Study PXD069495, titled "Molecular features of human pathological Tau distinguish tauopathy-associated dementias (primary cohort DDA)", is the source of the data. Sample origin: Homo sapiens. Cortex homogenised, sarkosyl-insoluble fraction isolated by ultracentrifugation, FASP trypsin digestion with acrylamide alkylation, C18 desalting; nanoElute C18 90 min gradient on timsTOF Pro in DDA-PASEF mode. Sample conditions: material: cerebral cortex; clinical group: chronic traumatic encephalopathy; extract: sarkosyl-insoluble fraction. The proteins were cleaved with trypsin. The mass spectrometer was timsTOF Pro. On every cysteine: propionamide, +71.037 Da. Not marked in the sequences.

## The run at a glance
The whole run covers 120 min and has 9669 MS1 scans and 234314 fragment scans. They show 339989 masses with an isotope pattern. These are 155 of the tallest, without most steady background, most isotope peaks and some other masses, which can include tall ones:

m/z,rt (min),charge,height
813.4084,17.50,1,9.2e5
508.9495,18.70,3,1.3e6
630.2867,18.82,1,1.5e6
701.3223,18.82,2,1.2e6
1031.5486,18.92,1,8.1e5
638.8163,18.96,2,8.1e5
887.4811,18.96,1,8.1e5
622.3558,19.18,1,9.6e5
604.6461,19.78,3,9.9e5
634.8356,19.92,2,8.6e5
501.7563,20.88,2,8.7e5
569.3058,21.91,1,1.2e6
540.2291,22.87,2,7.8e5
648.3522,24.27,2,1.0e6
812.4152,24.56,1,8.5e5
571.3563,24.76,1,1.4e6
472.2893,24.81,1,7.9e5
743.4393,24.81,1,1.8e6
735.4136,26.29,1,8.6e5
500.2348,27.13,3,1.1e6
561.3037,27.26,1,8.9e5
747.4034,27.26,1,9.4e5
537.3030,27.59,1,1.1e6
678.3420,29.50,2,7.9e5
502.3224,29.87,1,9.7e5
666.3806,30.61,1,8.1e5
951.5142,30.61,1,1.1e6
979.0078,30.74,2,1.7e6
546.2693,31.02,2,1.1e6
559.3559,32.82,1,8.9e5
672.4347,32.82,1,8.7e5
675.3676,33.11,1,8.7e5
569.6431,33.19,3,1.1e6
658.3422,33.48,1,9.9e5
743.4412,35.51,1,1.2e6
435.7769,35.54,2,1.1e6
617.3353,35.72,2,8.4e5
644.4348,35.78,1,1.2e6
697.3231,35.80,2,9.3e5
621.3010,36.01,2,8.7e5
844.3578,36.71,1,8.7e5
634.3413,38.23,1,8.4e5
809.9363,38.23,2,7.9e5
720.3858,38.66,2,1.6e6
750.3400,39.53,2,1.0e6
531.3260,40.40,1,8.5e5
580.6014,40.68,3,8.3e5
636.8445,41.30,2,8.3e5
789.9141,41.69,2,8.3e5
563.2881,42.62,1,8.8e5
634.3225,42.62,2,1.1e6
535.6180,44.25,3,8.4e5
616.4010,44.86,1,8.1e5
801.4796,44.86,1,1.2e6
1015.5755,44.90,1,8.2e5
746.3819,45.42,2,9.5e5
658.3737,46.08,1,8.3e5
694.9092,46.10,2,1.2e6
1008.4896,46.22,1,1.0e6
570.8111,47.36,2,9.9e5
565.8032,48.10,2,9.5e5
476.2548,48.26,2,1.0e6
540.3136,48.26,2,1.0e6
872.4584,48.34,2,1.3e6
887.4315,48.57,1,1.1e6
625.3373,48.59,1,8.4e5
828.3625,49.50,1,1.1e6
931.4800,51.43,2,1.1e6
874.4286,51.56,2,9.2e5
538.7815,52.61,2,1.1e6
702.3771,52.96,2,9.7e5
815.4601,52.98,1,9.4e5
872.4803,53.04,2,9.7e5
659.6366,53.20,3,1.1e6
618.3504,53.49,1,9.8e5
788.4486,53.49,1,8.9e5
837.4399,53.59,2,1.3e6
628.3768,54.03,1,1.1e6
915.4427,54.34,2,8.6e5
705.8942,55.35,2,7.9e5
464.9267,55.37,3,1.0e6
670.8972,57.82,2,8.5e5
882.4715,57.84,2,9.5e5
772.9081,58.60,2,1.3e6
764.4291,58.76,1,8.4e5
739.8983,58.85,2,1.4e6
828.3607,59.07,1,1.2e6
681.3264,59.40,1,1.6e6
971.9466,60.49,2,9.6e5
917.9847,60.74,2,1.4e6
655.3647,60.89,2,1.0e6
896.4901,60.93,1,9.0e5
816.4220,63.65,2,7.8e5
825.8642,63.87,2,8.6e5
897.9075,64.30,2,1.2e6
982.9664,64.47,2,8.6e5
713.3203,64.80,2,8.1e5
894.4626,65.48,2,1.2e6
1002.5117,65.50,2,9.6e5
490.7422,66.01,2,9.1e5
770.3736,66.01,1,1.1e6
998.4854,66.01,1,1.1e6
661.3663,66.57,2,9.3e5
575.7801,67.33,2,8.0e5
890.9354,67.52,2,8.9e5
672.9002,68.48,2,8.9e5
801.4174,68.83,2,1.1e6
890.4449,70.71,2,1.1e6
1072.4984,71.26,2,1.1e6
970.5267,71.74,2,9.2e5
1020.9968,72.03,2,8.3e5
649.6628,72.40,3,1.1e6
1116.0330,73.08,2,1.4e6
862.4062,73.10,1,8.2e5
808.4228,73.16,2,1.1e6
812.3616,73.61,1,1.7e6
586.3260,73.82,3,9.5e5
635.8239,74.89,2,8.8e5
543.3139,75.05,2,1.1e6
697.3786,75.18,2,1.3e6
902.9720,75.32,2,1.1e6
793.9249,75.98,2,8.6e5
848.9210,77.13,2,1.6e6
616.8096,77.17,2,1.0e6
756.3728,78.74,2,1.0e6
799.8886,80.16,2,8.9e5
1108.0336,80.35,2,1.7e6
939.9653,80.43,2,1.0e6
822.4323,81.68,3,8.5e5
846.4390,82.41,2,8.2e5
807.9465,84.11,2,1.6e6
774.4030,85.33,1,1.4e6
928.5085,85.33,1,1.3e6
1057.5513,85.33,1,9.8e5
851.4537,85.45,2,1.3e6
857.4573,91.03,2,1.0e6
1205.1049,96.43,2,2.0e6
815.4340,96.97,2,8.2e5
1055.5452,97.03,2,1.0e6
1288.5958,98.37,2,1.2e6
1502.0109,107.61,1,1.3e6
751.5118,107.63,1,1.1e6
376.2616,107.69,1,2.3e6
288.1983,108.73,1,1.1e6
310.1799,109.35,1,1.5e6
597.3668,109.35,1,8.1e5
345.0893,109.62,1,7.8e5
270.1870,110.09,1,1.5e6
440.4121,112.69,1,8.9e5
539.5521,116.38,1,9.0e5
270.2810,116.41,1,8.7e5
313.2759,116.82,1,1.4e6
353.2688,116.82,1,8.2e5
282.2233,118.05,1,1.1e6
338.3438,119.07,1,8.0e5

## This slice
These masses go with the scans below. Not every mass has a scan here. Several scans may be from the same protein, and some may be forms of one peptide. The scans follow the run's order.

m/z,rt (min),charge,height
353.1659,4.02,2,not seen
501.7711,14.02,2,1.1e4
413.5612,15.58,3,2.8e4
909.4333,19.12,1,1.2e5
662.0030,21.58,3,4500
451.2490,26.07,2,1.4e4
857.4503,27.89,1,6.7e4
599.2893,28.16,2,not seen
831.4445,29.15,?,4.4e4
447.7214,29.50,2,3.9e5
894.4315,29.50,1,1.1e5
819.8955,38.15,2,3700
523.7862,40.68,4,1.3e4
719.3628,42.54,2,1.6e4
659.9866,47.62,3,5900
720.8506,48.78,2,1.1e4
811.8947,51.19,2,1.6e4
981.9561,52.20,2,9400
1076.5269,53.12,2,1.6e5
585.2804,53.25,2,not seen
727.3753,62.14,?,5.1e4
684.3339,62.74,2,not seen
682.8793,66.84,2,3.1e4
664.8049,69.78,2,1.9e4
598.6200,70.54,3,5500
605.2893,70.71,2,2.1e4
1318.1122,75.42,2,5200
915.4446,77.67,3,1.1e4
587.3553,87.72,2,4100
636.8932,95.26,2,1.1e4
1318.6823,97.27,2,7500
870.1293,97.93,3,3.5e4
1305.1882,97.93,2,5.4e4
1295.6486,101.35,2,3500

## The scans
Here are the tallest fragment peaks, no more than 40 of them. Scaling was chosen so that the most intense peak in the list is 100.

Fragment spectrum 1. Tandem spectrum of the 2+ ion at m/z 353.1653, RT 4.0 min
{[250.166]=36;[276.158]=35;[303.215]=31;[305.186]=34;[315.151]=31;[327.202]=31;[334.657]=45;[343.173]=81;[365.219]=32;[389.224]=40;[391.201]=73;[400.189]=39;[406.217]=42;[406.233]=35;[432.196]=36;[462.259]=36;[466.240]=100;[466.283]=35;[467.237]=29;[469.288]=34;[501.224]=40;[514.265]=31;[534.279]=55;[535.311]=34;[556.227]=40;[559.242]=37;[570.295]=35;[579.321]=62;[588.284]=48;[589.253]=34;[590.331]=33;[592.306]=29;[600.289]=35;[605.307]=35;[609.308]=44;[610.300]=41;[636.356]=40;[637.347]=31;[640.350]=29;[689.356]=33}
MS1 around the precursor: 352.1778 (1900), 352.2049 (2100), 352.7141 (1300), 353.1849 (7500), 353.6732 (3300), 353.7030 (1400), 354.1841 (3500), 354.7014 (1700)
Suggested sequence: not identified

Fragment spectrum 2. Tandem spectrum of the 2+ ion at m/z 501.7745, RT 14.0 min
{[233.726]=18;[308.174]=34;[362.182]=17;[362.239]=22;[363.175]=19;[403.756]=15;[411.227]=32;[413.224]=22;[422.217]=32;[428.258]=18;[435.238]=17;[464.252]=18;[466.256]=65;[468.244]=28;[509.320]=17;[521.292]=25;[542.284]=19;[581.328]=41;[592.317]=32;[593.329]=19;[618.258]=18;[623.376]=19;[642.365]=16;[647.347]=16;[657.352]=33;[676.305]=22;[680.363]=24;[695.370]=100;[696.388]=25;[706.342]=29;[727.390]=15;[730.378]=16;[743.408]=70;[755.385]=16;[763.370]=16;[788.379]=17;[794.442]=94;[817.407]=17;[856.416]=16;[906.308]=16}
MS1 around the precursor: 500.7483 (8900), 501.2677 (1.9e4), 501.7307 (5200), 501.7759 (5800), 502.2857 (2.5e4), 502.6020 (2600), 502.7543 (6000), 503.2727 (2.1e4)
Suggested sequence: AHVNLGYTK
P(correct): 0.99
Source protein: Protein NipSnap homolog 3A (NIPSNAP3A, Q9UFN0) (or a close relative)
Marked peaks:
| m/z | ion |
|---|---|
| 308.174 | b(3) |
| 411.227 | y(3) |
| 422.217 | b(4) |
| 466.256 | y(8)++ |
| 468.244 | y(4) |
| 581.328 | y(5) |
| 592.317 | b(6) |
| 695.370 | y(6) |
| 727.390 | a(7) |
| 755.385 | b(7) |
| 794.442 | y(7) |
| 856.416 | b(8) |

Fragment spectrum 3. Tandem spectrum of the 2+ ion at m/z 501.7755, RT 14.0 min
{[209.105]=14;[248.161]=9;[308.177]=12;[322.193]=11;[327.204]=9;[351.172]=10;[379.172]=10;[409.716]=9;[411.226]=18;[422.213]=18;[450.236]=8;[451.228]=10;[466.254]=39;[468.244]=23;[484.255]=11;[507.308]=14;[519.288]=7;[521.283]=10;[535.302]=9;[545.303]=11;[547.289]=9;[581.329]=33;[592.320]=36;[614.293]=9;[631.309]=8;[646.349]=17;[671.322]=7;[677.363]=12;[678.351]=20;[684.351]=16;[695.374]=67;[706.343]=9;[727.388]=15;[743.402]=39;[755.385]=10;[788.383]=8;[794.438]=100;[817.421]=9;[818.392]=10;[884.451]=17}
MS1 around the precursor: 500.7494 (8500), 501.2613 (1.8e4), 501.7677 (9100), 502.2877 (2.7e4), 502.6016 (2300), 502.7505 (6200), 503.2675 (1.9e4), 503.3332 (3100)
The same precursor as scan 2 and at about the same time. Recurring here: that scan's b(6), b(7), y(3), y(4), y(5), y(6), y(7) and y(8)++.
Suggested sequence: AHVNLGYTK
P(correct): 0.99
Source protein: Protein NipSnap homolog 3A (NIPSNAP3A, Q9UFN0) (or a close relative)
Marked peaks:
| m/z | ion |
|---|---|
| 209.105 | b(2) |
| 248.161 | y(2) |
| 308.177 | b(3) |
| 327.204 | VNL internal |
| 411.226 | y(3) |
| 422.213 | b(4) |
| 450.236 | y(4)-H2O |
| 466.254 | y(8)++ |
| 468.244 | y(4) |
| 507.308 | a(5) |
| 535.302 | b(5) |
| 581.329 | y(5) |
| 592.320 | b(6) |
| 677.363 | y(6)-H2O |
| 678.351 | y(6)-NH3 |
| 695.374 | y(6) |
| 727.388 | a(7) |
| 755.385 | b(7) |
| 794.438 | y(7) |

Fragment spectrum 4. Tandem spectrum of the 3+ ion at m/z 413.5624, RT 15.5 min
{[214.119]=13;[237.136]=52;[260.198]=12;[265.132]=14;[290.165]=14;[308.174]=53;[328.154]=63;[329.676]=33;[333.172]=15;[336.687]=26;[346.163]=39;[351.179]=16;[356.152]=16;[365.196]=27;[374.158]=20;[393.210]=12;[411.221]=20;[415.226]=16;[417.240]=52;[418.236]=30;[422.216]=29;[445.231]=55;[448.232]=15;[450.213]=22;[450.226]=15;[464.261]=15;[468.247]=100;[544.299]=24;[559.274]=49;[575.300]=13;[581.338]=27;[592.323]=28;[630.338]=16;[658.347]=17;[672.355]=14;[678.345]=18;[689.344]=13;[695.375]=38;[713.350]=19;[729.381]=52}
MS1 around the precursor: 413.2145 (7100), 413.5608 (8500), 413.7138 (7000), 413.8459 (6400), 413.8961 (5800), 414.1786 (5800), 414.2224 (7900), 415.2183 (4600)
Relative to scan 3, the neutral mass is about 236.13 Da heavier. Recurring here: that scan's y(3), y(4), y(5) and y(6). Moved by the same mass: scan 3's b(2) to 445.231 (b(4) here), b(3) to 544.299 (b(5) here), b(4) to 658.347 (b(6) here).
Suggested sequence: VHAHVNLGYTK
P(correct): 0.99
Source protein: Protein NipSnap homolog 3A (NIPSNAP3A, Q9UFN0)
Marked peaks:
| m/z | ion |
|---|---|
| 214.119 | VN internal |
| 237.136 | b(2) |
| 290.165 | b(3)-H2O |
| 308.174 | b(3) |
| 329.676 | b(6)++ |
| 346.163 | HAH internal |
| 351.179 | HVN internal |
| 393.210 | y(3)-H2O |
| 411.221 | y(3) |
| 417.240 | a(4) |
| 422.216 | AHVN internal |
| 445.231 | b(4) |
| 464.261 | HVNL internal |
| 468.247 | y(4) |
| 544.299 | b(5) |
| 581.338 | y(5) |
| 658.347 | b(6) |
| 678.345 | y(6)-NH3 |
| 695.375 | y(6) |

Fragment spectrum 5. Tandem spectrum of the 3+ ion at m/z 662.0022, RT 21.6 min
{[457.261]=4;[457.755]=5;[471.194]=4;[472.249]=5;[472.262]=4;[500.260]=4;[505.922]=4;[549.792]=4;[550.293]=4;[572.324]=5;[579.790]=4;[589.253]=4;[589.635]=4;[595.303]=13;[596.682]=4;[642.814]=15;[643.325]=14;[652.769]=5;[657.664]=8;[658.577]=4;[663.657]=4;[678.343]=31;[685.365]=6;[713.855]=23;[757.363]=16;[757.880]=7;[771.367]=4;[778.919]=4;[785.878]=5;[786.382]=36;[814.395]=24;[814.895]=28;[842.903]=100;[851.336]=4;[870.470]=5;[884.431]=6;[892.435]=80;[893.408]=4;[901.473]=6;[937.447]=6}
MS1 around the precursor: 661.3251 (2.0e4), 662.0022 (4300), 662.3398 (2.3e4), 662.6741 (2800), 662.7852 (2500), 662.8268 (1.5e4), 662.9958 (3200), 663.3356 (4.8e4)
Suggested sequence: TVVGGGSAAGEGEARPSTPQR
P(correct): 0.99
Source protein: XK-related protein 4 (XKR4, Q5GH76)
Marked peaks:
| m/z | ion |
|---|---|
| 549.792 | y(10)++ |
| 550.293 | y(10)++ iso1 |
| 642.814 | y(12)++ |
| 678.343 | y(13)++ |
| 685.365 | y(6) |
| 713.855 | y(14)++ |
| 757.363 | y(15)++ |
| 785.878 | y(16)++ |
| 814.395 | y(17)++ |
| 814.895 | y(17)++ iso1 |
| 842.903 | y(18)++ |
| 892.435 | y(19)++ |

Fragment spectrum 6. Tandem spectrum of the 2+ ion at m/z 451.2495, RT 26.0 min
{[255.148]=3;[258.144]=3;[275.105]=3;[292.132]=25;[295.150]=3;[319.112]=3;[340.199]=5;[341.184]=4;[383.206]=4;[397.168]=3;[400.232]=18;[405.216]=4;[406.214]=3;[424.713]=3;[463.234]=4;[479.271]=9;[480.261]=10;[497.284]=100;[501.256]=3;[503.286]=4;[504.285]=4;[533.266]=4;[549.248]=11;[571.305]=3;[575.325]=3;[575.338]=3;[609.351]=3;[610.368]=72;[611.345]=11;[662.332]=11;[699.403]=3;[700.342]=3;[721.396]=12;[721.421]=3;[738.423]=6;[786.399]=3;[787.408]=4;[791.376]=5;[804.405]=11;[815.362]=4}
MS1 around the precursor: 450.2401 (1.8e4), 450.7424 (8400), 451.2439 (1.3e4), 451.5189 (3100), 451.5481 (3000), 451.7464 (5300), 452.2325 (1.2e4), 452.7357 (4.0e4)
Suggested sequence: YQIPPQR
P(correct): 0.65
Marked peaks:
| m/z | ion |
|---|---|
| 275.105 | b(2)-NH3 |
| 292.132 | b(2) |
| 383.206 | y(3)-NH3 |
| 400.232 | y(3) |
| 405.216 | b(3) |
| 479.271 | y(4)-H2O |
| 480.261 | y(4)-NH3 |
| 497.284 | y(4) |
| 610.368 | y(5) |
| 721.396 | y(6)-NH3 |
| 738.423 | y(6) |

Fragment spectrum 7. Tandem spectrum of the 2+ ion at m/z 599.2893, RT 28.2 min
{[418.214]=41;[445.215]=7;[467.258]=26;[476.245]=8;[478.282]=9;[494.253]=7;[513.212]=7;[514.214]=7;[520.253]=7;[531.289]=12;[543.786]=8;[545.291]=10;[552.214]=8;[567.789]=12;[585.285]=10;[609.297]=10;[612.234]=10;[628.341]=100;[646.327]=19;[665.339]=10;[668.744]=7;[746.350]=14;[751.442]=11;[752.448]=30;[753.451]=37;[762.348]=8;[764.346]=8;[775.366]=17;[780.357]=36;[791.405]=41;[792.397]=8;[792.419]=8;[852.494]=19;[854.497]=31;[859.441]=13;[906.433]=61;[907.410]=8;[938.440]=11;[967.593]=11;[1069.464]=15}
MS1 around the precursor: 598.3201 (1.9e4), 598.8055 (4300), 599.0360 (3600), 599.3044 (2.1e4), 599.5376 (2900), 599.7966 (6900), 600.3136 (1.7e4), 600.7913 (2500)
Suggested sequence: KYMELDPCK
P(correct): 0.99
Source protein: RasGAP-activating-like protein 1 (RASAL1, O95294)
Marked peaks:
| m/z | ion |
|---|---|
| 418.214 | y(3) |
| 646.327 | y(5) |
| 665.339 | b(5) |
| 762.348 | b(6)-H2O |
| 775.366 | y(6) |
| 780.357 | b(6) |
| 1069.464 | y(8) |

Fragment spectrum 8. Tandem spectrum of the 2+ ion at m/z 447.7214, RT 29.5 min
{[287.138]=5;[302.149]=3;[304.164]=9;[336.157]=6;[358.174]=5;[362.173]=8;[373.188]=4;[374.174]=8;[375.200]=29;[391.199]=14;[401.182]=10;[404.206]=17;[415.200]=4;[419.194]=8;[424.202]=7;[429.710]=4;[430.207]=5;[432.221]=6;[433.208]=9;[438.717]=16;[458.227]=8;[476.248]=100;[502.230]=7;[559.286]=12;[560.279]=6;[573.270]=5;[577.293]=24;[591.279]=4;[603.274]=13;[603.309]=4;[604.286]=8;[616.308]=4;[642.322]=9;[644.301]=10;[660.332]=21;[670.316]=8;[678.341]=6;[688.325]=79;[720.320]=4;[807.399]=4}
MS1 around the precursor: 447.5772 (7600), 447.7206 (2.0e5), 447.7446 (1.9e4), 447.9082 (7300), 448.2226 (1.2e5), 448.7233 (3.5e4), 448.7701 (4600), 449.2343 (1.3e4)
Suggested sequence: SFIQDER
P(correct): 0.85
Source protein: Nuclear pore complex protein Nup98-Nup96 (NUP98, P52948)
Marked peaks:
| m/z | ion |
|---|---|
| 287.138 | y(2)-NH3 |
| 304.164 | y(2) |
| 401.182 | y(3)-H2O |
| 404.206 | y(6)++ |
| 419.194 | y(3) |
| 438.717 | p-H2O++ |
| 476.248 | b(4) |
| 573.270 | b(5)-H2O |
| 591.279 | b(5) |
| 642.322 | y(5)-H2O |
| 660.332 | y(5) |
| 720.320 | b(6) |
| 807.399 | y(6) |

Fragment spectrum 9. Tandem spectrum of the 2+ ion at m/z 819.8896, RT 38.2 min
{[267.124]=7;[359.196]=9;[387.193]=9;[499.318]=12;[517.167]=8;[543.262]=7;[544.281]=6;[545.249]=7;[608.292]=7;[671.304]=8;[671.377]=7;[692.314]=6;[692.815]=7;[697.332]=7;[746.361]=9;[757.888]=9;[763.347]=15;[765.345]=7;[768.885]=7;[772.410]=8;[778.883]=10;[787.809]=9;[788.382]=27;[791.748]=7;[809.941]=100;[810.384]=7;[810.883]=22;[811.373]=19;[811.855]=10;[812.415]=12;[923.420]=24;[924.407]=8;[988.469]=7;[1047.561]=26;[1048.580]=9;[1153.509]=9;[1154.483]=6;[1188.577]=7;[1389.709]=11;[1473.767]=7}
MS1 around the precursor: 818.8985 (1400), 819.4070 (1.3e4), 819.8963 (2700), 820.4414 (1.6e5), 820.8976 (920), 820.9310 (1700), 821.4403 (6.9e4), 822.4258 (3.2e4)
Suggested sequence: IN[+0.9840]GTVTENM[+15.9949]SLTDAR
P(correct): 0.55
Source protein: Tight junction protein 2 (TJP2, Q9UDY2), if the peptide is right
Marked peaks:
| m/z | ion |
|---|---|
| 387.193 | b(4) |
| 763.347 | y(14)++ |
| 810.883 | p-H2O++ |
| 811.373 | p-NH3++ |
| 923.420 | y(8) |
| 988.469 | y(9)-CH4SO |
| 1153.509 | y(10) |
| 1188.577 | y(11)-CH4SO |

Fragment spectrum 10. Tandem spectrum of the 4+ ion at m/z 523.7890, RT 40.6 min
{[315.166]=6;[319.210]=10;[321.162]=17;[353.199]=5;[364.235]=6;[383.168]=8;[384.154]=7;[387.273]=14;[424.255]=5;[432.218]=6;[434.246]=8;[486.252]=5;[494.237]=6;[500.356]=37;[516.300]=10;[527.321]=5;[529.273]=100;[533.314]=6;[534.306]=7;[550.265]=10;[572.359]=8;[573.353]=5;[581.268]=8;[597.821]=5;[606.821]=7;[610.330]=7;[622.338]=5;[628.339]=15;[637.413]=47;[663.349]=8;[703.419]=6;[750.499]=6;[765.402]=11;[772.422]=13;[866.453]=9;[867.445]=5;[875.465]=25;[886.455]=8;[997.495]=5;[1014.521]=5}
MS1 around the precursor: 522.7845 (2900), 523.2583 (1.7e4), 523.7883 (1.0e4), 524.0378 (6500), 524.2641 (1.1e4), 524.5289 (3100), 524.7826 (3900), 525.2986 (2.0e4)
Suggested sequence: unassigned

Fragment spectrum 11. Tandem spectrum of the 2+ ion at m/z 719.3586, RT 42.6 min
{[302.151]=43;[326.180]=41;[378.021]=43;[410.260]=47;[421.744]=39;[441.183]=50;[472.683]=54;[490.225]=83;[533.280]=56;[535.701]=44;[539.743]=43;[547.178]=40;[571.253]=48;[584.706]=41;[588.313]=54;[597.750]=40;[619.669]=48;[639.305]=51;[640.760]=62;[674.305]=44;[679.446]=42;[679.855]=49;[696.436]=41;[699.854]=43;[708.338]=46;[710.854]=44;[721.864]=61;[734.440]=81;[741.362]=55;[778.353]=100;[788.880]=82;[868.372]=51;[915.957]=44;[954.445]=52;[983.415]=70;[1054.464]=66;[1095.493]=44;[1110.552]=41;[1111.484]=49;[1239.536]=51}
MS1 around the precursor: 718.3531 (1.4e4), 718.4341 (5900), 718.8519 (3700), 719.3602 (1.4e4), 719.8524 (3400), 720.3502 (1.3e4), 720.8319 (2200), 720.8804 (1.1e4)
Suggested sequence: VVGAGEFGEVCSGR
P(correct): 0.75
Source protein: Ephrin type-A receptor 3 (EPHA3, P29320), if the peptide is right
Marked peaks:
| m/z | ion |
|---|---|
| 302.151 | y(3)-NH3 |
| 778.353 | y(7) |
| 1054.464 | y(9) |
| 1111.484 | y(10) |
| 1239.536 | y(12) |

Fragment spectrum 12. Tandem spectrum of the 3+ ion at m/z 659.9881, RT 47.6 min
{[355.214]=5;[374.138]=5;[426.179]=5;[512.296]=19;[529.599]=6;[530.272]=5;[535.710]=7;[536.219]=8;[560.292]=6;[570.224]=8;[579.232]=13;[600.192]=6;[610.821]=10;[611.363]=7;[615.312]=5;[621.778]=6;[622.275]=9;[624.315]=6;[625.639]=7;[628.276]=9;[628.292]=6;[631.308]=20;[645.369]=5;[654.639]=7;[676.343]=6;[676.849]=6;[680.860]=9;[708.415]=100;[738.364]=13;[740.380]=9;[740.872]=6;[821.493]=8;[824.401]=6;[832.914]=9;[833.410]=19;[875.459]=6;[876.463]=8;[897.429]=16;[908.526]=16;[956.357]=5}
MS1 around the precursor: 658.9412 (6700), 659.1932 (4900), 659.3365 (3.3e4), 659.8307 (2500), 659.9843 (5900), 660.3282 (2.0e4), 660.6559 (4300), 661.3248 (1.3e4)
Suggested sequence: SPEWQMCHSIPVSHIR
P(correct): 0.99
Source protein: RasGAP-activating-like protein 1 (RASAL1, O95294)
Marked peaks:
| m/z | ion |
|---|---|
| 512.296 | y(4) |
| 535.710 | b(8)++ |
| 570.224 | b(9)-H2O++ |
| 579.232 | b(9)++ |
| 611.363 | y(5) |
| 628.276 | b(5) |
| 708.415 | y(6) |
| 821.493 | y(7) |
| 824.401 | y(13)-NH3++ |
| 832.914 | y(13)++ |
| 897.429 | y(14)++ |
| 908.526 | y(8) |

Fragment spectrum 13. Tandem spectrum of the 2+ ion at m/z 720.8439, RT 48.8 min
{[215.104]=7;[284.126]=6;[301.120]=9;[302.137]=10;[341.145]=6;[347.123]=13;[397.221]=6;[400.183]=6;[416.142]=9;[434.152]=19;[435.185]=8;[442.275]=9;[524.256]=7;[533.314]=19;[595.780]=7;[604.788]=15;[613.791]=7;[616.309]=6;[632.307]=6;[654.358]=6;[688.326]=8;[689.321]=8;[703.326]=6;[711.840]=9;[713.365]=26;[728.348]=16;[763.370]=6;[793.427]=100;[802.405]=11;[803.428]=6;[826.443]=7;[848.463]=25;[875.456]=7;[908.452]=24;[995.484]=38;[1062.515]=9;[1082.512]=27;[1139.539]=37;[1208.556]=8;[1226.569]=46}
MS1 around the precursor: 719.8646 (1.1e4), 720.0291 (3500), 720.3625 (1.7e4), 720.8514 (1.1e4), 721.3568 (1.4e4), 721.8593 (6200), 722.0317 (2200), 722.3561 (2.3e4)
Suggested sequence: DVSGSSDPYCLVK
P(correct): 0.99
Source protein: RasGAP-activating-like protein 1 (RASAL1, O95294)
Marked peaks:
| m/z | ion |
|---|---|
| 215.104 | b(2) |
| 284.126 | b(3)-H2O |
| 302.137 | b(3) |
| 341.145 | b(4)-H2O |
| 397.221 | y(6)++ |
| 533.314 | y(4) |
| 604.788 | y(11)-H2O++ |
| 613.791 | y(11)++ |
| 711.840 | p-H2O++ |
| 793.427 | y(6) |
| 908.452 | y(7) |
| 995.484 | y(8) |
| 1082.512 | y(9) |
| 1139.539 | y(10) |
| 1208.556 | y(11)-H2O |
| 1226.569 | y(11) |

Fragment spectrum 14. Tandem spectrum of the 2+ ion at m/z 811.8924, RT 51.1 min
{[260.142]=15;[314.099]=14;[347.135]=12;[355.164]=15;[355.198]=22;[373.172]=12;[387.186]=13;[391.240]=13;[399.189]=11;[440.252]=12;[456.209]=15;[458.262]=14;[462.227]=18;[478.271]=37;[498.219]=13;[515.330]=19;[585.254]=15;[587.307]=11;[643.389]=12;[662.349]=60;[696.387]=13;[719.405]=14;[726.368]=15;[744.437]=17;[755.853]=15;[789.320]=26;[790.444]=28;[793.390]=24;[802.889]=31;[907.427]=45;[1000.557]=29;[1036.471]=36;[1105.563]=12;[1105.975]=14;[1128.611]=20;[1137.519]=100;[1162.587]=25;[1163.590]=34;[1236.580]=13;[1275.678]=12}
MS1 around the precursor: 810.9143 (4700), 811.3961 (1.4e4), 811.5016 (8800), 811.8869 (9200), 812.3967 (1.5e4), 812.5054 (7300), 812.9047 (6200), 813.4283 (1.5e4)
Suggested sequence: IN[+0.9840]GTVTENMSLTDAR
P(correct): 0.95
Source protein: Tight junction protein 2 (TJP2, Q9UDY2)
Marked peaks:
| m/z | ion |
|---|---|
| 373.172 | N[+0.9840]GTV internal |
| 387.186 | b(4) |
| 462.227 | y(4) |
| 587.307 | b(6) |
| 662.349 | y(6) |
| 793.390 | y(7) |
| 802.889 | p-H2O++ |
| 907.427 | y(8) |
| 1036.471 | y(9) |
| 1137.519 | y(10) |
| 1236.580 | y(11) |

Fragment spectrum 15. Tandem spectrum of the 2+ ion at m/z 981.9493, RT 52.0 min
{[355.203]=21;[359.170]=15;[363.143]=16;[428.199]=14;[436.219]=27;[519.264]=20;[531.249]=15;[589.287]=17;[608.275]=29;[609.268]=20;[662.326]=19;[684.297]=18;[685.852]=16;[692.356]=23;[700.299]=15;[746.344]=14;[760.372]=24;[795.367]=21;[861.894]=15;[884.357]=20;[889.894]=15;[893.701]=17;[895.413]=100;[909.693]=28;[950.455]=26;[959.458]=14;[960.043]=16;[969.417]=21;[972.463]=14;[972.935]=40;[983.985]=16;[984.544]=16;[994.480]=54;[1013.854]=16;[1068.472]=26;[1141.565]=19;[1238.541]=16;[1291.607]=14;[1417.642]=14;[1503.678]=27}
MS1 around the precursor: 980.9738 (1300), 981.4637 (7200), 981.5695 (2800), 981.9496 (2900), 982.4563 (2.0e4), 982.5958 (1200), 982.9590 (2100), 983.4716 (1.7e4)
Suggested sequence: LACTSCTFVTSVGDAM[+15.9949]AK
P(correct): 0.90
Source protein: Pogo transposable element with ZNF domain (POGZ, Q7Z3K3)
Marked peaks:
| m/z | ion |
|---|---|
| 359.170 | b(3) |
| 436.219 | y(4) |
| 608.275 | y(6) |
| 889.894 | y(16)++ |
| 895.413 | y(9) |
| 969.417 | b(8) |
| 972.935 | p-H2O++ |
| 994.480 | y(10) |
| 1068.472 | b(9) |
| 1141.565 | y(11) |
| 1238.541 | b(11)-H2O |
| 1503.678 | y(14) |

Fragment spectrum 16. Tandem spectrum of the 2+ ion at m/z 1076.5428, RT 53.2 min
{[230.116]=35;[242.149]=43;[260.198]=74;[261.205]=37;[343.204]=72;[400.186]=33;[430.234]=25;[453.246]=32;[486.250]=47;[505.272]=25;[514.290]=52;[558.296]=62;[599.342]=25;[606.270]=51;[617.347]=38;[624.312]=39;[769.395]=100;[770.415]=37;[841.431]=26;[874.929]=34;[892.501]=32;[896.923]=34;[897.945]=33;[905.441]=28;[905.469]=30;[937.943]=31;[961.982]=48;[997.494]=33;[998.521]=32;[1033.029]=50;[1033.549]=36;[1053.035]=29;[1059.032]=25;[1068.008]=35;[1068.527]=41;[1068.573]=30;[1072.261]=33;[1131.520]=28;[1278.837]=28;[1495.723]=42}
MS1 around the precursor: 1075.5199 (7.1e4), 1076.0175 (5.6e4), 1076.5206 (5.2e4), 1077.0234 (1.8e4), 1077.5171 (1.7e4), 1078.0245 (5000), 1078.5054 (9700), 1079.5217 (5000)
Suggested sequence: SAALQSTQSQEEFKLEDLK
P(correct): 0.99
Source protein: Axin interactor, dorsalization-associated protein (AIDA, Q96BJ3)
Marked peaks:
| m/z | ion |
|---|---|
| 230.116 | b(3) |
| 242.149 | LQ internal |
| 260.198 | y(2) |
| 343.204 | b(4) |
| 453.246 | b(5)-H2O |
| 486.250 | y(4)-H2O |
| 558.296 | b(6) |
| 599.342 | y(5)-H2O |
| 617.347 | y(5) |
| 769.395 | b(8)-H2O |
| 841.431 | y(14)++ |
| 892.501 | y(7) |
| 896.923 | y(15)-NH3++ |
| 905.441 | y(15)++ |
| 937.943 | b(17)-H2O++ |
| 961.982 | y(16)++ |
| 997.494 | y(17)++ |
| 1033.029 | y(18)++ |
| 1068.008 | p-NH3++ |
| 1131.520 | b(11) |

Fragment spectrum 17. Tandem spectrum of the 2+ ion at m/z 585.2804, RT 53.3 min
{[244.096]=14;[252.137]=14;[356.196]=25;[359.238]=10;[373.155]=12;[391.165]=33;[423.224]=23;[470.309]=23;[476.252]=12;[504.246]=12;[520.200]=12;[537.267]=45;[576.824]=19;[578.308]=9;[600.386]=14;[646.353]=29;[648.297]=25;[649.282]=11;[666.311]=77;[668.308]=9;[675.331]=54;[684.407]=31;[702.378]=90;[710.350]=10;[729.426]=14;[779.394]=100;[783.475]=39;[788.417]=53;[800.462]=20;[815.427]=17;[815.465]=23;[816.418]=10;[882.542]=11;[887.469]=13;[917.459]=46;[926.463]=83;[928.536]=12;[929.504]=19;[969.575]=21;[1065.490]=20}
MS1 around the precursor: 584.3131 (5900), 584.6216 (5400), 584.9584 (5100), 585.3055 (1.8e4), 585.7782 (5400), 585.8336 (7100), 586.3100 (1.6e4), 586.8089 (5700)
Suggested sequence: NEFLENFEK
P(correct): 0.99
Source protein: Protein NipSnap homolog 3A (NIPSNAP3A, Q9UFN0)
Marked peaks:
| m/z | ion |
|---|---|
| 244.096 | b(2) |
| 373.155 | b(3)-H2O |
| 391.165 | b(3) |
| 423.224 | y(3) |
| 476.252 | a(4) |
| 504.246 | b(4) |
| 537.267 | y(4) |
| 648.297 | y(5)-H2O |
| 649.282 | y(5)-NH3 |
| 666.311 | y(5) |
| 779.394 | y(6) |
| 926.463 | y(7) |

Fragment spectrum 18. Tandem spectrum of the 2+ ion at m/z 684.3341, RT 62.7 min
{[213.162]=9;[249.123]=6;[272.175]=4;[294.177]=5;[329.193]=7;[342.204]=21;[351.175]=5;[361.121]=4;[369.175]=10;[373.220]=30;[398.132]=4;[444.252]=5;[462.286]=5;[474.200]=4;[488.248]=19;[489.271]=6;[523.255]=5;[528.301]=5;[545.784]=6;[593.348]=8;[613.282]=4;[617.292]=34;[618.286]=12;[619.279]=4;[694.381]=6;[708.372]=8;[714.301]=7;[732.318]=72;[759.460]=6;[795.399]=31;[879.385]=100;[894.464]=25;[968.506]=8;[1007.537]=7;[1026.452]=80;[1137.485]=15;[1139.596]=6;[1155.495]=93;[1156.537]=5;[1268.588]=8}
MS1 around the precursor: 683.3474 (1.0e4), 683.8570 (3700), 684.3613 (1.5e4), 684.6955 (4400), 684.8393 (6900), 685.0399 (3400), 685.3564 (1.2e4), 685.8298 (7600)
Suggested sequence: GECIVSDFTIGR
P(correct): 0.90
Source protein: Nuclear pore complex protein Nup98-Nup96 (NUP98, P52948)
Marked peaks:
| m/z | ion |
|---|---|
| 361.121 | b(3) |
| 474.200 | b(4) |
| 593.348 | y(5) |
| 708.372 | y(6) |
| 795.399 | y(7) |
| 894.464 | y(8) |
| 1007.537 | y(9) |

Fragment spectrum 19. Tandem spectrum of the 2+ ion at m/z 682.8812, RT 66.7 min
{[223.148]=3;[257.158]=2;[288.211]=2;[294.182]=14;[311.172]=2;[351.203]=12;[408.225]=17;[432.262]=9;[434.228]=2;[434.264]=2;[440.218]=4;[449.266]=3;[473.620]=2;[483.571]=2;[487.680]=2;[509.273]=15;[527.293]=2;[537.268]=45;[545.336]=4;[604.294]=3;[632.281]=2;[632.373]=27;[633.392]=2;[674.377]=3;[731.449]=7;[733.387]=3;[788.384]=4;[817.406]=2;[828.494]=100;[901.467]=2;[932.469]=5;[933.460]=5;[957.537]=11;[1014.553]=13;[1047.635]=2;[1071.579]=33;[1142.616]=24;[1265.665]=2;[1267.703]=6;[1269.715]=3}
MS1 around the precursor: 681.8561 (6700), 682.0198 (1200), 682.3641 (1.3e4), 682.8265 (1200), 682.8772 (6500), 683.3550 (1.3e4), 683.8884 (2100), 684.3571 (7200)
Suggested sequence: GTMIRREIGGFK
P(correct): 0.25
Marked peaks:
| m/z | ion |
|---|---|
| 294.182 | y(2) |
| 351.203 | y(3) |
| 408.225 | y(4) |
| 957.537 | b(8) |
| 1014.553 | b(9) |
| 1071.579 | b(10) |

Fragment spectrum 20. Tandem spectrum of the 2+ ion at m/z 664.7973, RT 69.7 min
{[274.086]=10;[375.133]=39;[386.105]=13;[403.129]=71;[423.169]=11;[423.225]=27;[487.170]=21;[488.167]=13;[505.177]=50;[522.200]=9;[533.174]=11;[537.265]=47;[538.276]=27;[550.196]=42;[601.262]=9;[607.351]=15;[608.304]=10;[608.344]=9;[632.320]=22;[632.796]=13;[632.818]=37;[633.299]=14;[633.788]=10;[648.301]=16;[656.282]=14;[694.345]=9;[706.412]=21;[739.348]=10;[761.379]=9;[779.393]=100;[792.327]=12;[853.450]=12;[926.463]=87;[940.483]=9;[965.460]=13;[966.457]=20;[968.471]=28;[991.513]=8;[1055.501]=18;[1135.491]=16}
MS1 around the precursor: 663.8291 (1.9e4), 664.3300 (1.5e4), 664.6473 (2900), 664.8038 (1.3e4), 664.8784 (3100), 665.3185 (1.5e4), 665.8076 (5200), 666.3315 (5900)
Against scan 17, the neutral mass is about 159.03 Da heavier. The peaks in common include that scan's y(3), y(4), y(6) and y(7). Moved by the same mass: scan 17's b(2) to 403.129 (b(3) here), b(3) to 550.196 (b(4) here).
Suggested sequence: [+27.9949]-MNEFLENFEK
P(correct): 0.90
Source protein: Protein NipSnap homolog 3A (NIPSNAP3A, Q9UFN0)
Marked peaks:
| m/z | ion |
|---|---|
| 274.086 | b(2) |
| 375.133 | a(3) |
| 386.105 | b(3)-NH3 |
| 403.129 | b(3) |
| 423.225 | y(3) |
| 522.200 | a(4) |
| 533.174 | b(4)-NH3 |
| 537.265 | y(4) |
| 550.196 | b(4) |
| 648.301 | y(5)-H2O |
| 656.282 | p-NH3++ |
| 761.379 | y(6)-H2O |
| 779.393 | y(6) |
| 792.327 | b(6) |
| 926.463 | y(7) |
| 1055.501 | y(8) |

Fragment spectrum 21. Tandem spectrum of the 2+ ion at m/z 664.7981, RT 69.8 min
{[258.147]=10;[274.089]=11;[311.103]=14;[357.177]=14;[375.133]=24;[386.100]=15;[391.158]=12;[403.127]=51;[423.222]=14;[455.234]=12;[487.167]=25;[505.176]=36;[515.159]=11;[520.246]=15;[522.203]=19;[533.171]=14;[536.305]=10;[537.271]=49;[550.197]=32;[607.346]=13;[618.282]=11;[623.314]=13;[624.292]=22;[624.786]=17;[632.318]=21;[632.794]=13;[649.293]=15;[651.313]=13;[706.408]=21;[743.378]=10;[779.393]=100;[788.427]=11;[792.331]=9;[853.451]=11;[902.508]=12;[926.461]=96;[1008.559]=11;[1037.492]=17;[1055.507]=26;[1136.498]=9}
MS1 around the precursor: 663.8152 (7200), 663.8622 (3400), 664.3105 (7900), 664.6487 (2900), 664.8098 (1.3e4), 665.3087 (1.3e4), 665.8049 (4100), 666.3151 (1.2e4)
Same precursor as scan 20 and at about the same time. Shared peaks include that scan's b(3), b(4), b(6), y(3), y(4), y(6), y(7) and y(8).
Suggested sequence: [+27.9949]-MNEFLENFEK
P(correct): 0.90
Source protein: Protein NipSnap homolog 3A (NIPSNAP3A, Q9UFN0)
Marked peaks:
| m/z | ion |
|---|---|
| 258.147 | y(2)-H2O |
| 274.089 | b(2) |
| 357.177 | LEN internal |
| 375.133 | a(3) |
| 386.100 | b(3)-NH3 |
| 391.158 | NEF internal |
| 403.127 | b(3) |
| 423.222 | y(3) |
| 520.246 | y(4)-NH3 |
| 522.203 | a(4) |
| 533.171 | b(4)-NH3 |
| 537.271 | y(4) |
| 550.197 | b(4) |
| 649.293 | y(5)-NH3 |
| 779.393 | y(6) |
| 792.331 | b(6) |
| 926.461 | y(7) |
| 1037.492 | y(8)-H2O |
| 1055.507 | y(8) |

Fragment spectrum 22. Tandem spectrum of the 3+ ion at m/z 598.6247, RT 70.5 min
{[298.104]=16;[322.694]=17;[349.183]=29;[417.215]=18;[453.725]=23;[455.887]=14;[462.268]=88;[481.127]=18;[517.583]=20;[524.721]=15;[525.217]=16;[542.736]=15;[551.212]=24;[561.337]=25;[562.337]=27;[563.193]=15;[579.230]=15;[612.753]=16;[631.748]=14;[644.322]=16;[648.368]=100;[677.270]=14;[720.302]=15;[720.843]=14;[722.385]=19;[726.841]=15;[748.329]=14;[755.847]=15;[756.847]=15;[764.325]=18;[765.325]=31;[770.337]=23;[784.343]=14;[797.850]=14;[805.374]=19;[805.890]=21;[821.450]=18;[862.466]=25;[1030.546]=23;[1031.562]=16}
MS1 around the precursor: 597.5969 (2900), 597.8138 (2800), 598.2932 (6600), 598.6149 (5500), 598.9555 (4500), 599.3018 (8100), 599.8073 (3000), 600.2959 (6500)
Suggested sequence: AIVAIENPADVSVISSR with an iron(III) ion in place of three protons (+52.911 Da) (unlocalised)
P(correct): 0.90
Source protein: Small ribosomal subunit protein uS2B (RPSA2, A0A8I5KQE6) (or a close relative)
Marked peaks:
| m/z | ion |
|---|---|
| 349.183 | y(3) |
| 462.268 | y(4) |
| 481.127 | AIE[+52.9115]N internal |
| 561.337 | y(5) |
| 648.368 | y(6) |
| 755.847 | y(14)++ |
| 764.325 | b(7) |
| 805.374 | y(15)++ |
| 862.466 | y(8) |
| 1030.546 | y(10) |

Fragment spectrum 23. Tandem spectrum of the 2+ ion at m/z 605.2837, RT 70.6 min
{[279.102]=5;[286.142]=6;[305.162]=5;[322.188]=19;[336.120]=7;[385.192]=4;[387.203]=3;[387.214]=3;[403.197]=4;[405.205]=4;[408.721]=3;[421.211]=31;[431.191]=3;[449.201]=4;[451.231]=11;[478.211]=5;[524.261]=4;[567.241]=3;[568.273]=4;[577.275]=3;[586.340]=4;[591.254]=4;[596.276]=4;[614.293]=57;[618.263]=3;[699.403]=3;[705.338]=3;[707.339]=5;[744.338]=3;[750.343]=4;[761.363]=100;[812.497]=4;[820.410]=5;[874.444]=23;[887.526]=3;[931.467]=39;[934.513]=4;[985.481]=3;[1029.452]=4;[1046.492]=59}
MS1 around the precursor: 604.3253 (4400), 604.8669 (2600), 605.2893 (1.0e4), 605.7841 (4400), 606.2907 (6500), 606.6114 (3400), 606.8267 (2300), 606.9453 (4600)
Suggested sequence: YDGIFYEFR
P(correct): 0.99
Source protein: Protein NipSnap homolog 3A (NIPSNAP3A, Q9UFN0)
Marked peaks:
| m/z | ion |
|---|---|
| 279.102 | b(2) |
| 286.142 | DGI internal |
| 305.162 | y(2)-NH3 |
| 322.188 | y(2) |
| 336.120 | b(3) |
| 421.211 | a(4) |
| 431.191 | b(4)-H2O |
| 449.201 | b(4) |
| 451.231 | y(3) |
| 596.276 | b(5) |
| 614.293 | y(4) |
| 744.338 | y(5)-NH3 |
| 761.363 | y(5) |
| 874.444 | y(6) |
| 931.467 | y(7) |
| 1046.492 | y(8) |

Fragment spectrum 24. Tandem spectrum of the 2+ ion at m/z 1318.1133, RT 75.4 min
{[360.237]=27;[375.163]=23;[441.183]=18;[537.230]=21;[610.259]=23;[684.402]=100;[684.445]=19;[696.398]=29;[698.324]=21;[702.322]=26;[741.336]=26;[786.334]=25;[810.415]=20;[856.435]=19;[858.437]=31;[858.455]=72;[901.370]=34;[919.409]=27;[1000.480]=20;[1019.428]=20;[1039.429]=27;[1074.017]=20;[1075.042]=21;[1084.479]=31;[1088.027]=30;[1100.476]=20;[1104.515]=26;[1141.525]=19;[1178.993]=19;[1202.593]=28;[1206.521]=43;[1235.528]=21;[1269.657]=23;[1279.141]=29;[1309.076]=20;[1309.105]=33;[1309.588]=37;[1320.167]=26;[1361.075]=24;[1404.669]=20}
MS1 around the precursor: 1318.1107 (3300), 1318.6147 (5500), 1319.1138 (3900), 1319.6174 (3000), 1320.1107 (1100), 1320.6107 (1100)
Suggested sequence: LLEDSNMDTTLEADTGACPEVLAR
P(correct): 0.60
Source protein: RasGAP-activating-like protein 1 (RASAL1, O95294), if the peptide is right
Marked peaks:
| m/z | ion |
|---|---|
| 684.402 | y(6) |
| 786.334 | b(7)-NH3 |
| 858.455 | y(7) |
| 901.370 | b(8)-NH3 |
| 1019.428 | b(9) |
| 1202.593 | y(11) |
| 1309.105 | p-H2O++ |
| 1309.588 | p-NH3++ |

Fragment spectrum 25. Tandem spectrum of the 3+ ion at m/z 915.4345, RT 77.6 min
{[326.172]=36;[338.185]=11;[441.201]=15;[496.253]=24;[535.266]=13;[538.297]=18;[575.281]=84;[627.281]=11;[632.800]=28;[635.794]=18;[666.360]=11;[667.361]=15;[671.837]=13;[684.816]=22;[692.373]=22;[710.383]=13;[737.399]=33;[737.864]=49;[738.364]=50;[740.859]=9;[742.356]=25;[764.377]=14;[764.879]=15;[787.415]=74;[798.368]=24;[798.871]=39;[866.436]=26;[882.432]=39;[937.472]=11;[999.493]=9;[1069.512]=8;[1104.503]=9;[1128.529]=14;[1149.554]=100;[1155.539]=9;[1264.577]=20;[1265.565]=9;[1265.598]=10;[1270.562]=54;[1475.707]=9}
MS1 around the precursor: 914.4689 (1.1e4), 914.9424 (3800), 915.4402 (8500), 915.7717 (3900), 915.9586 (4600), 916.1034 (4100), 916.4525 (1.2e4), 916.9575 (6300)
Suggested sequence: THSAVTLGDWSDPLDPDAEAQTVYR
P(correct): 0.99
Source protein: RasGAP-activating-like protein 1 (RASAL1, O95294)
Marked peaks:
| m/z | ion |
|---|---|
| 326.172 | DPL internal |
| 338.185 | y(2) |
| 441.201 | DPLD internal |
| 496.253 | b(5) |
| 538.297 | y(4) |
| 575.281 | y(10)++ |
| 632.800 | y(11)++ |
| 635.794 | b(12)++ |
| 666.360 | y(5) |
| 692.373 | b(7)-H2O |
| 710.383 | b(7) |
| 737.399 | y(6) |
| 737.864 | y(13)++ |
| 738.364 | y(13)++ iso1 |
| 740.859 | b(14)++ |
| 798.368 | b(15)++ |
| 798.871 | b(15)++ iso1 |
| 866.436 | y(7) |
| 882.432 | b(9) |
| 937.472 | y(8) |
| 1149.554 | y(10) |
| 1155.539 | b(11) |
| 1264.577 | y(11) |
| 1270.562 | b(12) |

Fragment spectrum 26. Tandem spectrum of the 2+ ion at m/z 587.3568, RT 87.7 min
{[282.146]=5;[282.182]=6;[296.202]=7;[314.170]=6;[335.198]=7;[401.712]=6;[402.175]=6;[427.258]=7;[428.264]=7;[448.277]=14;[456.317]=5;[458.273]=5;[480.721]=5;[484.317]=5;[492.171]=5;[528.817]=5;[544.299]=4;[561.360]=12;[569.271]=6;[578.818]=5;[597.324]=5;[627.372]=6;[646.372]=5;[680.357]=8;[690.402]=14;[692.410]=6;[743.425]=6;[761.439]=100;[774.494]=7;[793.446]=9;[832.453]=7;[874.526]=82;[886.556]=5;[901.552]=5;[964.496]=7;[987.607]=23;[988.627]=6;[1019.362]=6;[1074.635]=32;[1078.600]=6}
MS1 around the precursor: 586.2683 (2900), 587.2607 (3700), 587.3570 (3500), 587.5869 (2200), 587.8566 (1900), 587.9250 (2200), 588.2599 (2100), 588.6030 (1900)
Suggested sequence: VSIIAELLSTK
P(correct): 0.99
Source protein: Unconventional myosin-Id (MYO1D, O94832)
Marked peaks:
| m/z | ion |
|---|---|
| 282.182 | b(3)-H2O |
| 314.170 | IAE internal |
| 335.198 | y(3) |
| 427.258 | IIAE internal |
| 448.277 | y(4) |
| 456.317 | a(5) |
| 484.317 | b(5) |
| 528.817 | y(10)-H2O++ |
| 561.360 | y(5) |
| 690.402 | y(6) |
| 743.425 | y(7)-H2O |
| 761.439 | y(7) |
| 874.526 | y(8) |
| 987.607 | y(9) |
| 1074.635 | y(10) |

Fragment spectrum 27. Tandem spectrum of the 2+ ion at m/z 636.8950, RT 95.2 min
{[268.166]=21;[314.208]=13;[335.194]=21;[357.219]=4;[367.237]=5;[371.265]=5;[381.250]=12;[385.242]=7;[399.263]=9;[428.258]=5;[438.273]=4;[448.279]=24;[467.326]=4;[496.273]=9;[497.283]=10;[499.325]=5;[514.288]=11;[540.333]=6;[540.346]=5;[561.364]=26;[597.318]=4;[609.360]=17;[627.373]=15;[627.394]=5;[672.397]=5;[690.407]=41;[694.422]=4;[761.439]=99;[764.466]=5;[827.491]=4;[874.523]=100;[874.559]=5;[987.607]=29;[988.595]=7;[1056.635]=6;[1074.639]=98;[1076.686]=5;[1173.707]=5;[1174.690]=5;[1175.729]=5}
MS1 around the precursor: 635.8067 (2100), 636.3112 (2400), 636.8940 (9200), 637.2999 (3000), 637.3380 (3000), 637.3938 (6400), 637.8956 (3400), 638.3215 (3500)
Relative to scan 26, this peptide measures about 99.08 Da heavier. Recurring here: that scan's y(3), y(4), y(5), y(6), y(7), y(8), y(9) and y(10).
Suggested sequence: VVSIIAELLSTK
P(correct): 0.99
Source protein: Unconventional myosin-Id (MYO1D, O94832)
Marked peaks:
| m/z | ion |
|---|---|
| 268.166 | b(3)-H2O |
| 314.208 | SII internal |
| 335.194 | y(3) |
| 371.265 | a(4) |
| 381.250 | b(4)-H2O |
| 385.242 | SIIA internal |
| 399.263 | b(4) |
| 448.279 | y(4) |
| 561.364 | y(5) |
| 672.397 | y(6)-H2O |
| 690.407 | y(6) |
| 694.422 | b(7)-H2O |
| 761.439 | y(7) |
| 874.523 | y(8) |
| 987.607 | y(9) |
| 1056.635 | y(10)-H2O |
| 1074.639 | y(10) |
| 1173.707 | y(11) |

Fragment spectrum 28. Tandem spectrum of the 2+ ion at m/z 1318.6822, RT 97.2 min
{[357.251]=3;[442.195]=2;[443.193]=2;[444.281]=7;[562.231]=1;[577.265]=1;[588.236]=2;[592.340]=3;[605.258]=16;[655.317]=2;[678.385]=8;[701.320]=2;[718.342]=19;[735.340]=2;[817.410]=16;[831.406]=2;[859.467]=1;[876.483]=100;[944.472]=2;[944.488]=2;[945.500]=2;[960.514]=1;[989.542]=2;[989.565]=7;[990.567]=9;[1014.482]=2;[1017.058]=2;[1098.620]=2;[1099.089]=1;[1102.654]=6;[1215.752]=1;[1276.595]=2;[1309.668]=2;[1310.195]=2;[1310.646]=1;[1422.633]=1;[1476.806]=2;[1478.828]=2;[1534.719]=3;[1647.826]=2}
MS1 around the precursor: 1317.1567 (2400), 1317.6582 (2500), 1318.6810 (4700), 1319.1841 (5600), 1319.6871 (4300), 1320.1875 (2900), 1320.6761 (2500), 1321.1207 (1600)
Suggested sequence: [+27.9949]-ESVNYLVSQQNMLLIPTSFSPLK
P(correct): 0.35
Source protein: Protein NipSnap homolog 3A (NIPSNAP3A, Q9UFN0), if the peptide is right
Marked peaks:
| m/z | ion |
|---|---|
| 357.251 | y(3) |
| 444.281 | y(4) |
| 678.385 | y(6) |
| 859.467 | y(8)-NH3 |
| 876.483 | y(8) |
| 989.565 | y(9) |
| 1102.654 | y(10) |
| 1215.752 | y(11) |
| 1309.668 | p-H2O++ |
| 1310.195 | p-NH3++ |
| 1534.719 | b(13) |
| 1647.826 | b(14) |

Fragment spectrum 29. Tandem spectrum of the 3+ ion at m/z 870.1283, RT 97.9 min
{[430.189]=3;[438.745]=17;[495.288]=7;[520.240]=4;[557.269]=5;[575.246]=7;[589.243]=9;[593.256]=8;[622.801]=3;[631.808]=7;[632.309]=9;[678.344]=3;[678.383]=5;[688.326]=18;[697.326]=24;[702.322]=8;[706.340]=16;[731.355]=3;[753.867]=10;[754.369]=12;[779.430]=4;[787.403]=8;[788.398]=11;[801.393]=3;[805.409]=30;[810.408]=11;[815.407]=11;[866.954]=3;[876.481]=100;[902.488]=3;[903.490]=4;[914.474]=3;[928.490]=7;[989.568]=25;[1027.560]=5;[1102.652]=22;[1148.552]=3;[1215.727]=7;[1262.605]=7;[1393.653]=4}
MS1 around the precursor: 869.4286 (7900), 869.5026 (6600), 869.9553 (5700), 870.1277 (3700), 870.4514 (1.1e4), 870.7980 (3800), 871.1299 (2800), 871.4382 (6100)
Suggested sequence: ESVNYLVSQQNMLLIPTSFSPLK
P(correct): 0.99
Source protein: Protein NipSnap homolog 3A (NIPSNAP3A, Q9UFN0)
Marked peaks:
| m/z | ion |
|---|---|
| 430.189 | b(4) |
| 438.745 | y(8)++ |
| 495.288 | y(9)++ |
| 520.240 | PTSFS internal |
| 575.246 | b(5)-H2O |
| 593.256 | b(5) |
| 678.344 | a(6) |
| 678.383 | y(6) |
| 688.326 | b(6)-H2O |
| 706.340 | b(6) |
| 779.430 | y(7) |
| 787.403 | b(7)-H2O |
| 805.409 | b(7) |
| 876.481 | y(8) |
| 902.488 | y(16)++ |
| 989.568 | y(9) |
| 1102.652 | y(10) |
| 1148.552 | b(10) |
| 1215.727 | y(11) |
| 1262.605 | b(11) |
| 1393.653 | b(12) |

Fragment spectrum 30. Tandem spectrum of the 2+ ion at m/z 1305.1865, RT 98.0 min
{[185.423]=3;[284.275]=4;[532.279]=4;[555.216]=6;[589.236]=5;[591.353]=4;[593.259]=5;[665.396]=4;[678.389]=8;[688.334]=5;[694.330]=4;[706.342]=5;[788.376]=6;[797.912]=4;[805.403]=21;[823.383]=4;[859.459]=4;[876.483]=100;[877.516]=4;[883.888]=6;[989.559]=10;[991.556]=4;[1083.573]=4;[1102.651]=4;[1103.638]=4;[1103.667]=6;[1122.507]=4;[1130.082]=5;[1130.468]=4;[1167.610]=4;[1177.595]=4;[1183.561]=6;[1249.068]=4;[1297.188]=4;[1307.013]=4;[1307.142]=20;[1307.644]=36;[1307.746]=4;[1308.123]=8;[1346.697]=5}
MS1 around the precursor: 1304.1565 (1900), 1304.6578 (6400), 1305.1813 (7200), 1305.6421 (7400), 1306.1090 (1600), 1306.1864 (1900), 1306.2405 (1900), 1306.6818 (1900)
Suggested sequence: ESVNYLVSQQNMLLIPTSFSPLK selected as M+1
P(correct): 0.55
Not ruled out: ESVNYLVSQQN[+0.9840]MLLIPTSFSPLK (0.20); ESVNYLVSQQ[+0.9840]NMLLIPTSFSPLK (0.05)
Source protein: Protein NipSnap homolog 3A (NIPSNAP3A, Q9UFN0), if the peptide is right
Marked peaks for the first candidate:
| m/z | ion |
|---|---|
| 591.353 | y(5) |
| 593.259 | b(5) |
| 678.389 | y(6) |
| 688.334 | b(6)-H2O |
| 706.342 | b(6) |
| 788.376 | b(7)-NH3 |
| 805.403 | b(7) |
| 859.459 | y(8)-NH3 |
| 876.483 | y(8) |
| 989.559 | y(9) |
| 1102.651 | y(10) |

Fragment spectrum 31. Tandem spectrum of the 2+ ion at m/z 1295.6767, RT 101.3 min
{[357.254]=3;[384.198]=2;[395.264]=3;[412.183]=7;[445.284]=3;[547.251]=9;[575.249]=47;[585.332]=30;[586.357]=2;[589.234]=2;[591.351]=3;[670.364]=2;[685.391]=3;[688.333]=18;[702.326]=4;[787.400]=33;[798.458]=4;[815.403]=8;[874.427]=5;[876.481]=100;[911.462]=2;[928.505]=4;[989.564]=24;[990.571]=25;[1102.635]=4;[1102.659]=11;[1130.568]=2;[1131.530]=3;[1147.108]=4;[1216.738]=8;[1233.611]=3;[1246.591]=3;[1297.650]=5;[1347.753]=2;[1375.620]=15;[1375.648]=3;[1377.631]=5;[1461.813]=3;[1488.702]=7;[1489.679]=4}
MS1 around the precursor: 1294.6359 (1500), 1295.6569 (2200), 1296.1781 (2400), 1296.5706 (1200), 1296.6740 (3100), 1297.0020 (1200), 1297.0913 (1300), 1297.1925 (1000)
Relative to scan 29, the neutral mass is about 18.02 Da lighter. The peaks in common include that scan's y(8), y(9) and y(10). Moved by the same mass: scan 29's b(7) to 787.400, b(12) to 1375.620.
Suggested sequence: [-18.0106]-ESVNYLVSQQNMLLIPTSFSPLK
P(correct): 0.75
Source protein: Protein NipSnap homolog 3A (NIPSNAP3A, Q9UFN0), if the peptide is right
Marked peaks:
| m/z | ion |
|---|---|
| 357.254 | y(3) |
| 412.183 | b(4) |
| 547.251 | a(5) |
| 575.249 | b(5) |
| 591.351 | y(5) |
| 688.333 | b(6) |
| 787.400 | b(7) |
| 874.427 | b(8) |
| 876.481 | y(8) |
| 989.564 | y(9) |
| 990.571 | y(9) iso1 |
| 1102.659 | y(10) |
| 1130.568 | b(10) |
| 1147.108 | y(20)++ |
| 1375.620 | b(12) |
| 1488.702 | b(13) |

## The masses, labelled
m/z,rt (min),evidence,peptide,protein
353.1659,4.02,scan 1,unassigned,-
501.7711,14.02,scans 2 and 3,AHVNLGYTK,NIPSNAP3A (or a close relative)
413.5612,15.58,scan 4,VHAHVNLGYTK,NIPSNAP3A
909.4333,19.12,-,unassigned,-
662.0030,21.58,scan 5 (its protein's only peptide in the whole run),TVVGGGSAAGEGEARPSTPQR,XKR4 (rests on one peptide)
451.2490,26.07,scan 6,YQIPPQR (uncertain),-
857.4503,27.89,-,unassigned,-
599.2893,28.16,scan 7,KYMELDPCK,RASAL1
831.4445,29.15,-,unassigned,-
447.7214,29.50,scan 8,SFIQDER,NUP98
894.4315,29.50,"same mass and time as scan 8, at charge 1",SFIQDER,NUP98
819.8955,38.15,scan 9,IN[+0.9840]GTVTENM[+15.9949]SLTDAR (uncertain),"TJP2, if the peptide is right"
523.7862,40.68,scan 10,unassigned,-
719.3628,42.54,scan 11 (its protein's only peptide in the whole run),VVGAGEFGEVCSGR (uncertain),"EPHA3, if the peptide is right (rests on one peptide)"
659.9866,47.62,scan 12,SPEWQMCHSIPVSHIR,RASAL1
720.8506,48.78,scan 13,DVSGSSDPYCLVK,RASAL1
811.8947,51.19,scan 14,IN[+0.9840]GTVTENMSLTDAR,TJP2
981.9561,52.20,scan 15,LACTSCTFVTSVGDAM[+15.9949]AK,POGZ
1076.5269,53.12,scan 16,SAALQSTQSQEEFKLEDLK,AIDA
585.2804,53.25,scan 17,NEFLENFEK,NIPSNAP3A
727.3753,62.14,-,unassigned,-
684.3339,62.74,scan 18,GECIVSDFTIGR,NUP98
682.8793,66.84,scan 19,GTMIRREIGGFK (only a guess),-
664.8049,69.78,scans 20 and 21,[+27.9949]-MNEFLENFEK,NIPSNAP3A
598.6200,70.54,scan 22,AIVAIENPADVSVISSR with an iron(III) ion in place of three protons (+52.911 Da) (unlocalised),RPSA2 (or a close relative)
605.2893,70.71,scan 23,YDGIFYEFR,NIPSNAP3A
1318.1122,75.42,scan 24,LLEDSNMDTTLEADTGACPEVLAR (uncertain),"RASAL1, if the peptide is right"
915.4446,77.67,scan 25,THSAVTLGDWSDPLDPDAEAQTVYR,RASAL1
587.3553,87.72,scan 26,VSIIAELLSTK,MYO1D
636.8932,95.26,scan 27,VVSIIAELLSTK,MYO1D
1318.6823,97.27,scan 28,[+27.9949]-ESVNYLVSQQNMLLIPTSFSPLK (only a guess),"NIPSNAP3A, if the peptide is right"
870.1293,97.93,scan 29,ESVNYLVSQQNMLLIPTSFSPLK,NIPSNAP3A
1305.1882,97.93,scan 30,ESVNYLVSQQNMLLIPTSFSPLK selected as M+1 (uncertain),"NIPSNAP3A, if the peptide is right"
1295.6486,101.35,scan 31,[-18.0106]-ESVNYLVSQQNMLLIPTSFSPLK (uncertain),"NIPSNAP3A, if the peptide is right"

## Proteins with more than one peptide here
- Scans 2, 3, 4, 17, 20, 21, 23 and 29: 6 peptides of Protein NipSnap homolog 3A (NIPSNAP3A, Q9UFN0). These scans cover residues 32-40, 49-58, 169-179 and 225-247 of its 247 residues. 1 of the peptides could also come from a close relative. Scans 28, 30 and 31 may belong here too.
- Scans 7, 12, 13 and 25: 4 peptides of RasGAP-activating-like protein 1 (RASAL1, O95294). These scans cover residues 21-33, 379-387, 605-620 and 707-731 of its 804 residues. Scan 24 may belong here too.
- Scans 8 and 18: 2 peptides of Nuclear pore complex protein Nup98-Nup96 (NUP98, P52948). These scans cover residues 758-769 and 1389-1395 of its 1817 residues.
- Scans 26 and 27: 2 peptides of Unconventional myosin-Id (MYO1D, O94832). These scans cover residues 296-307 of its 1006 residues.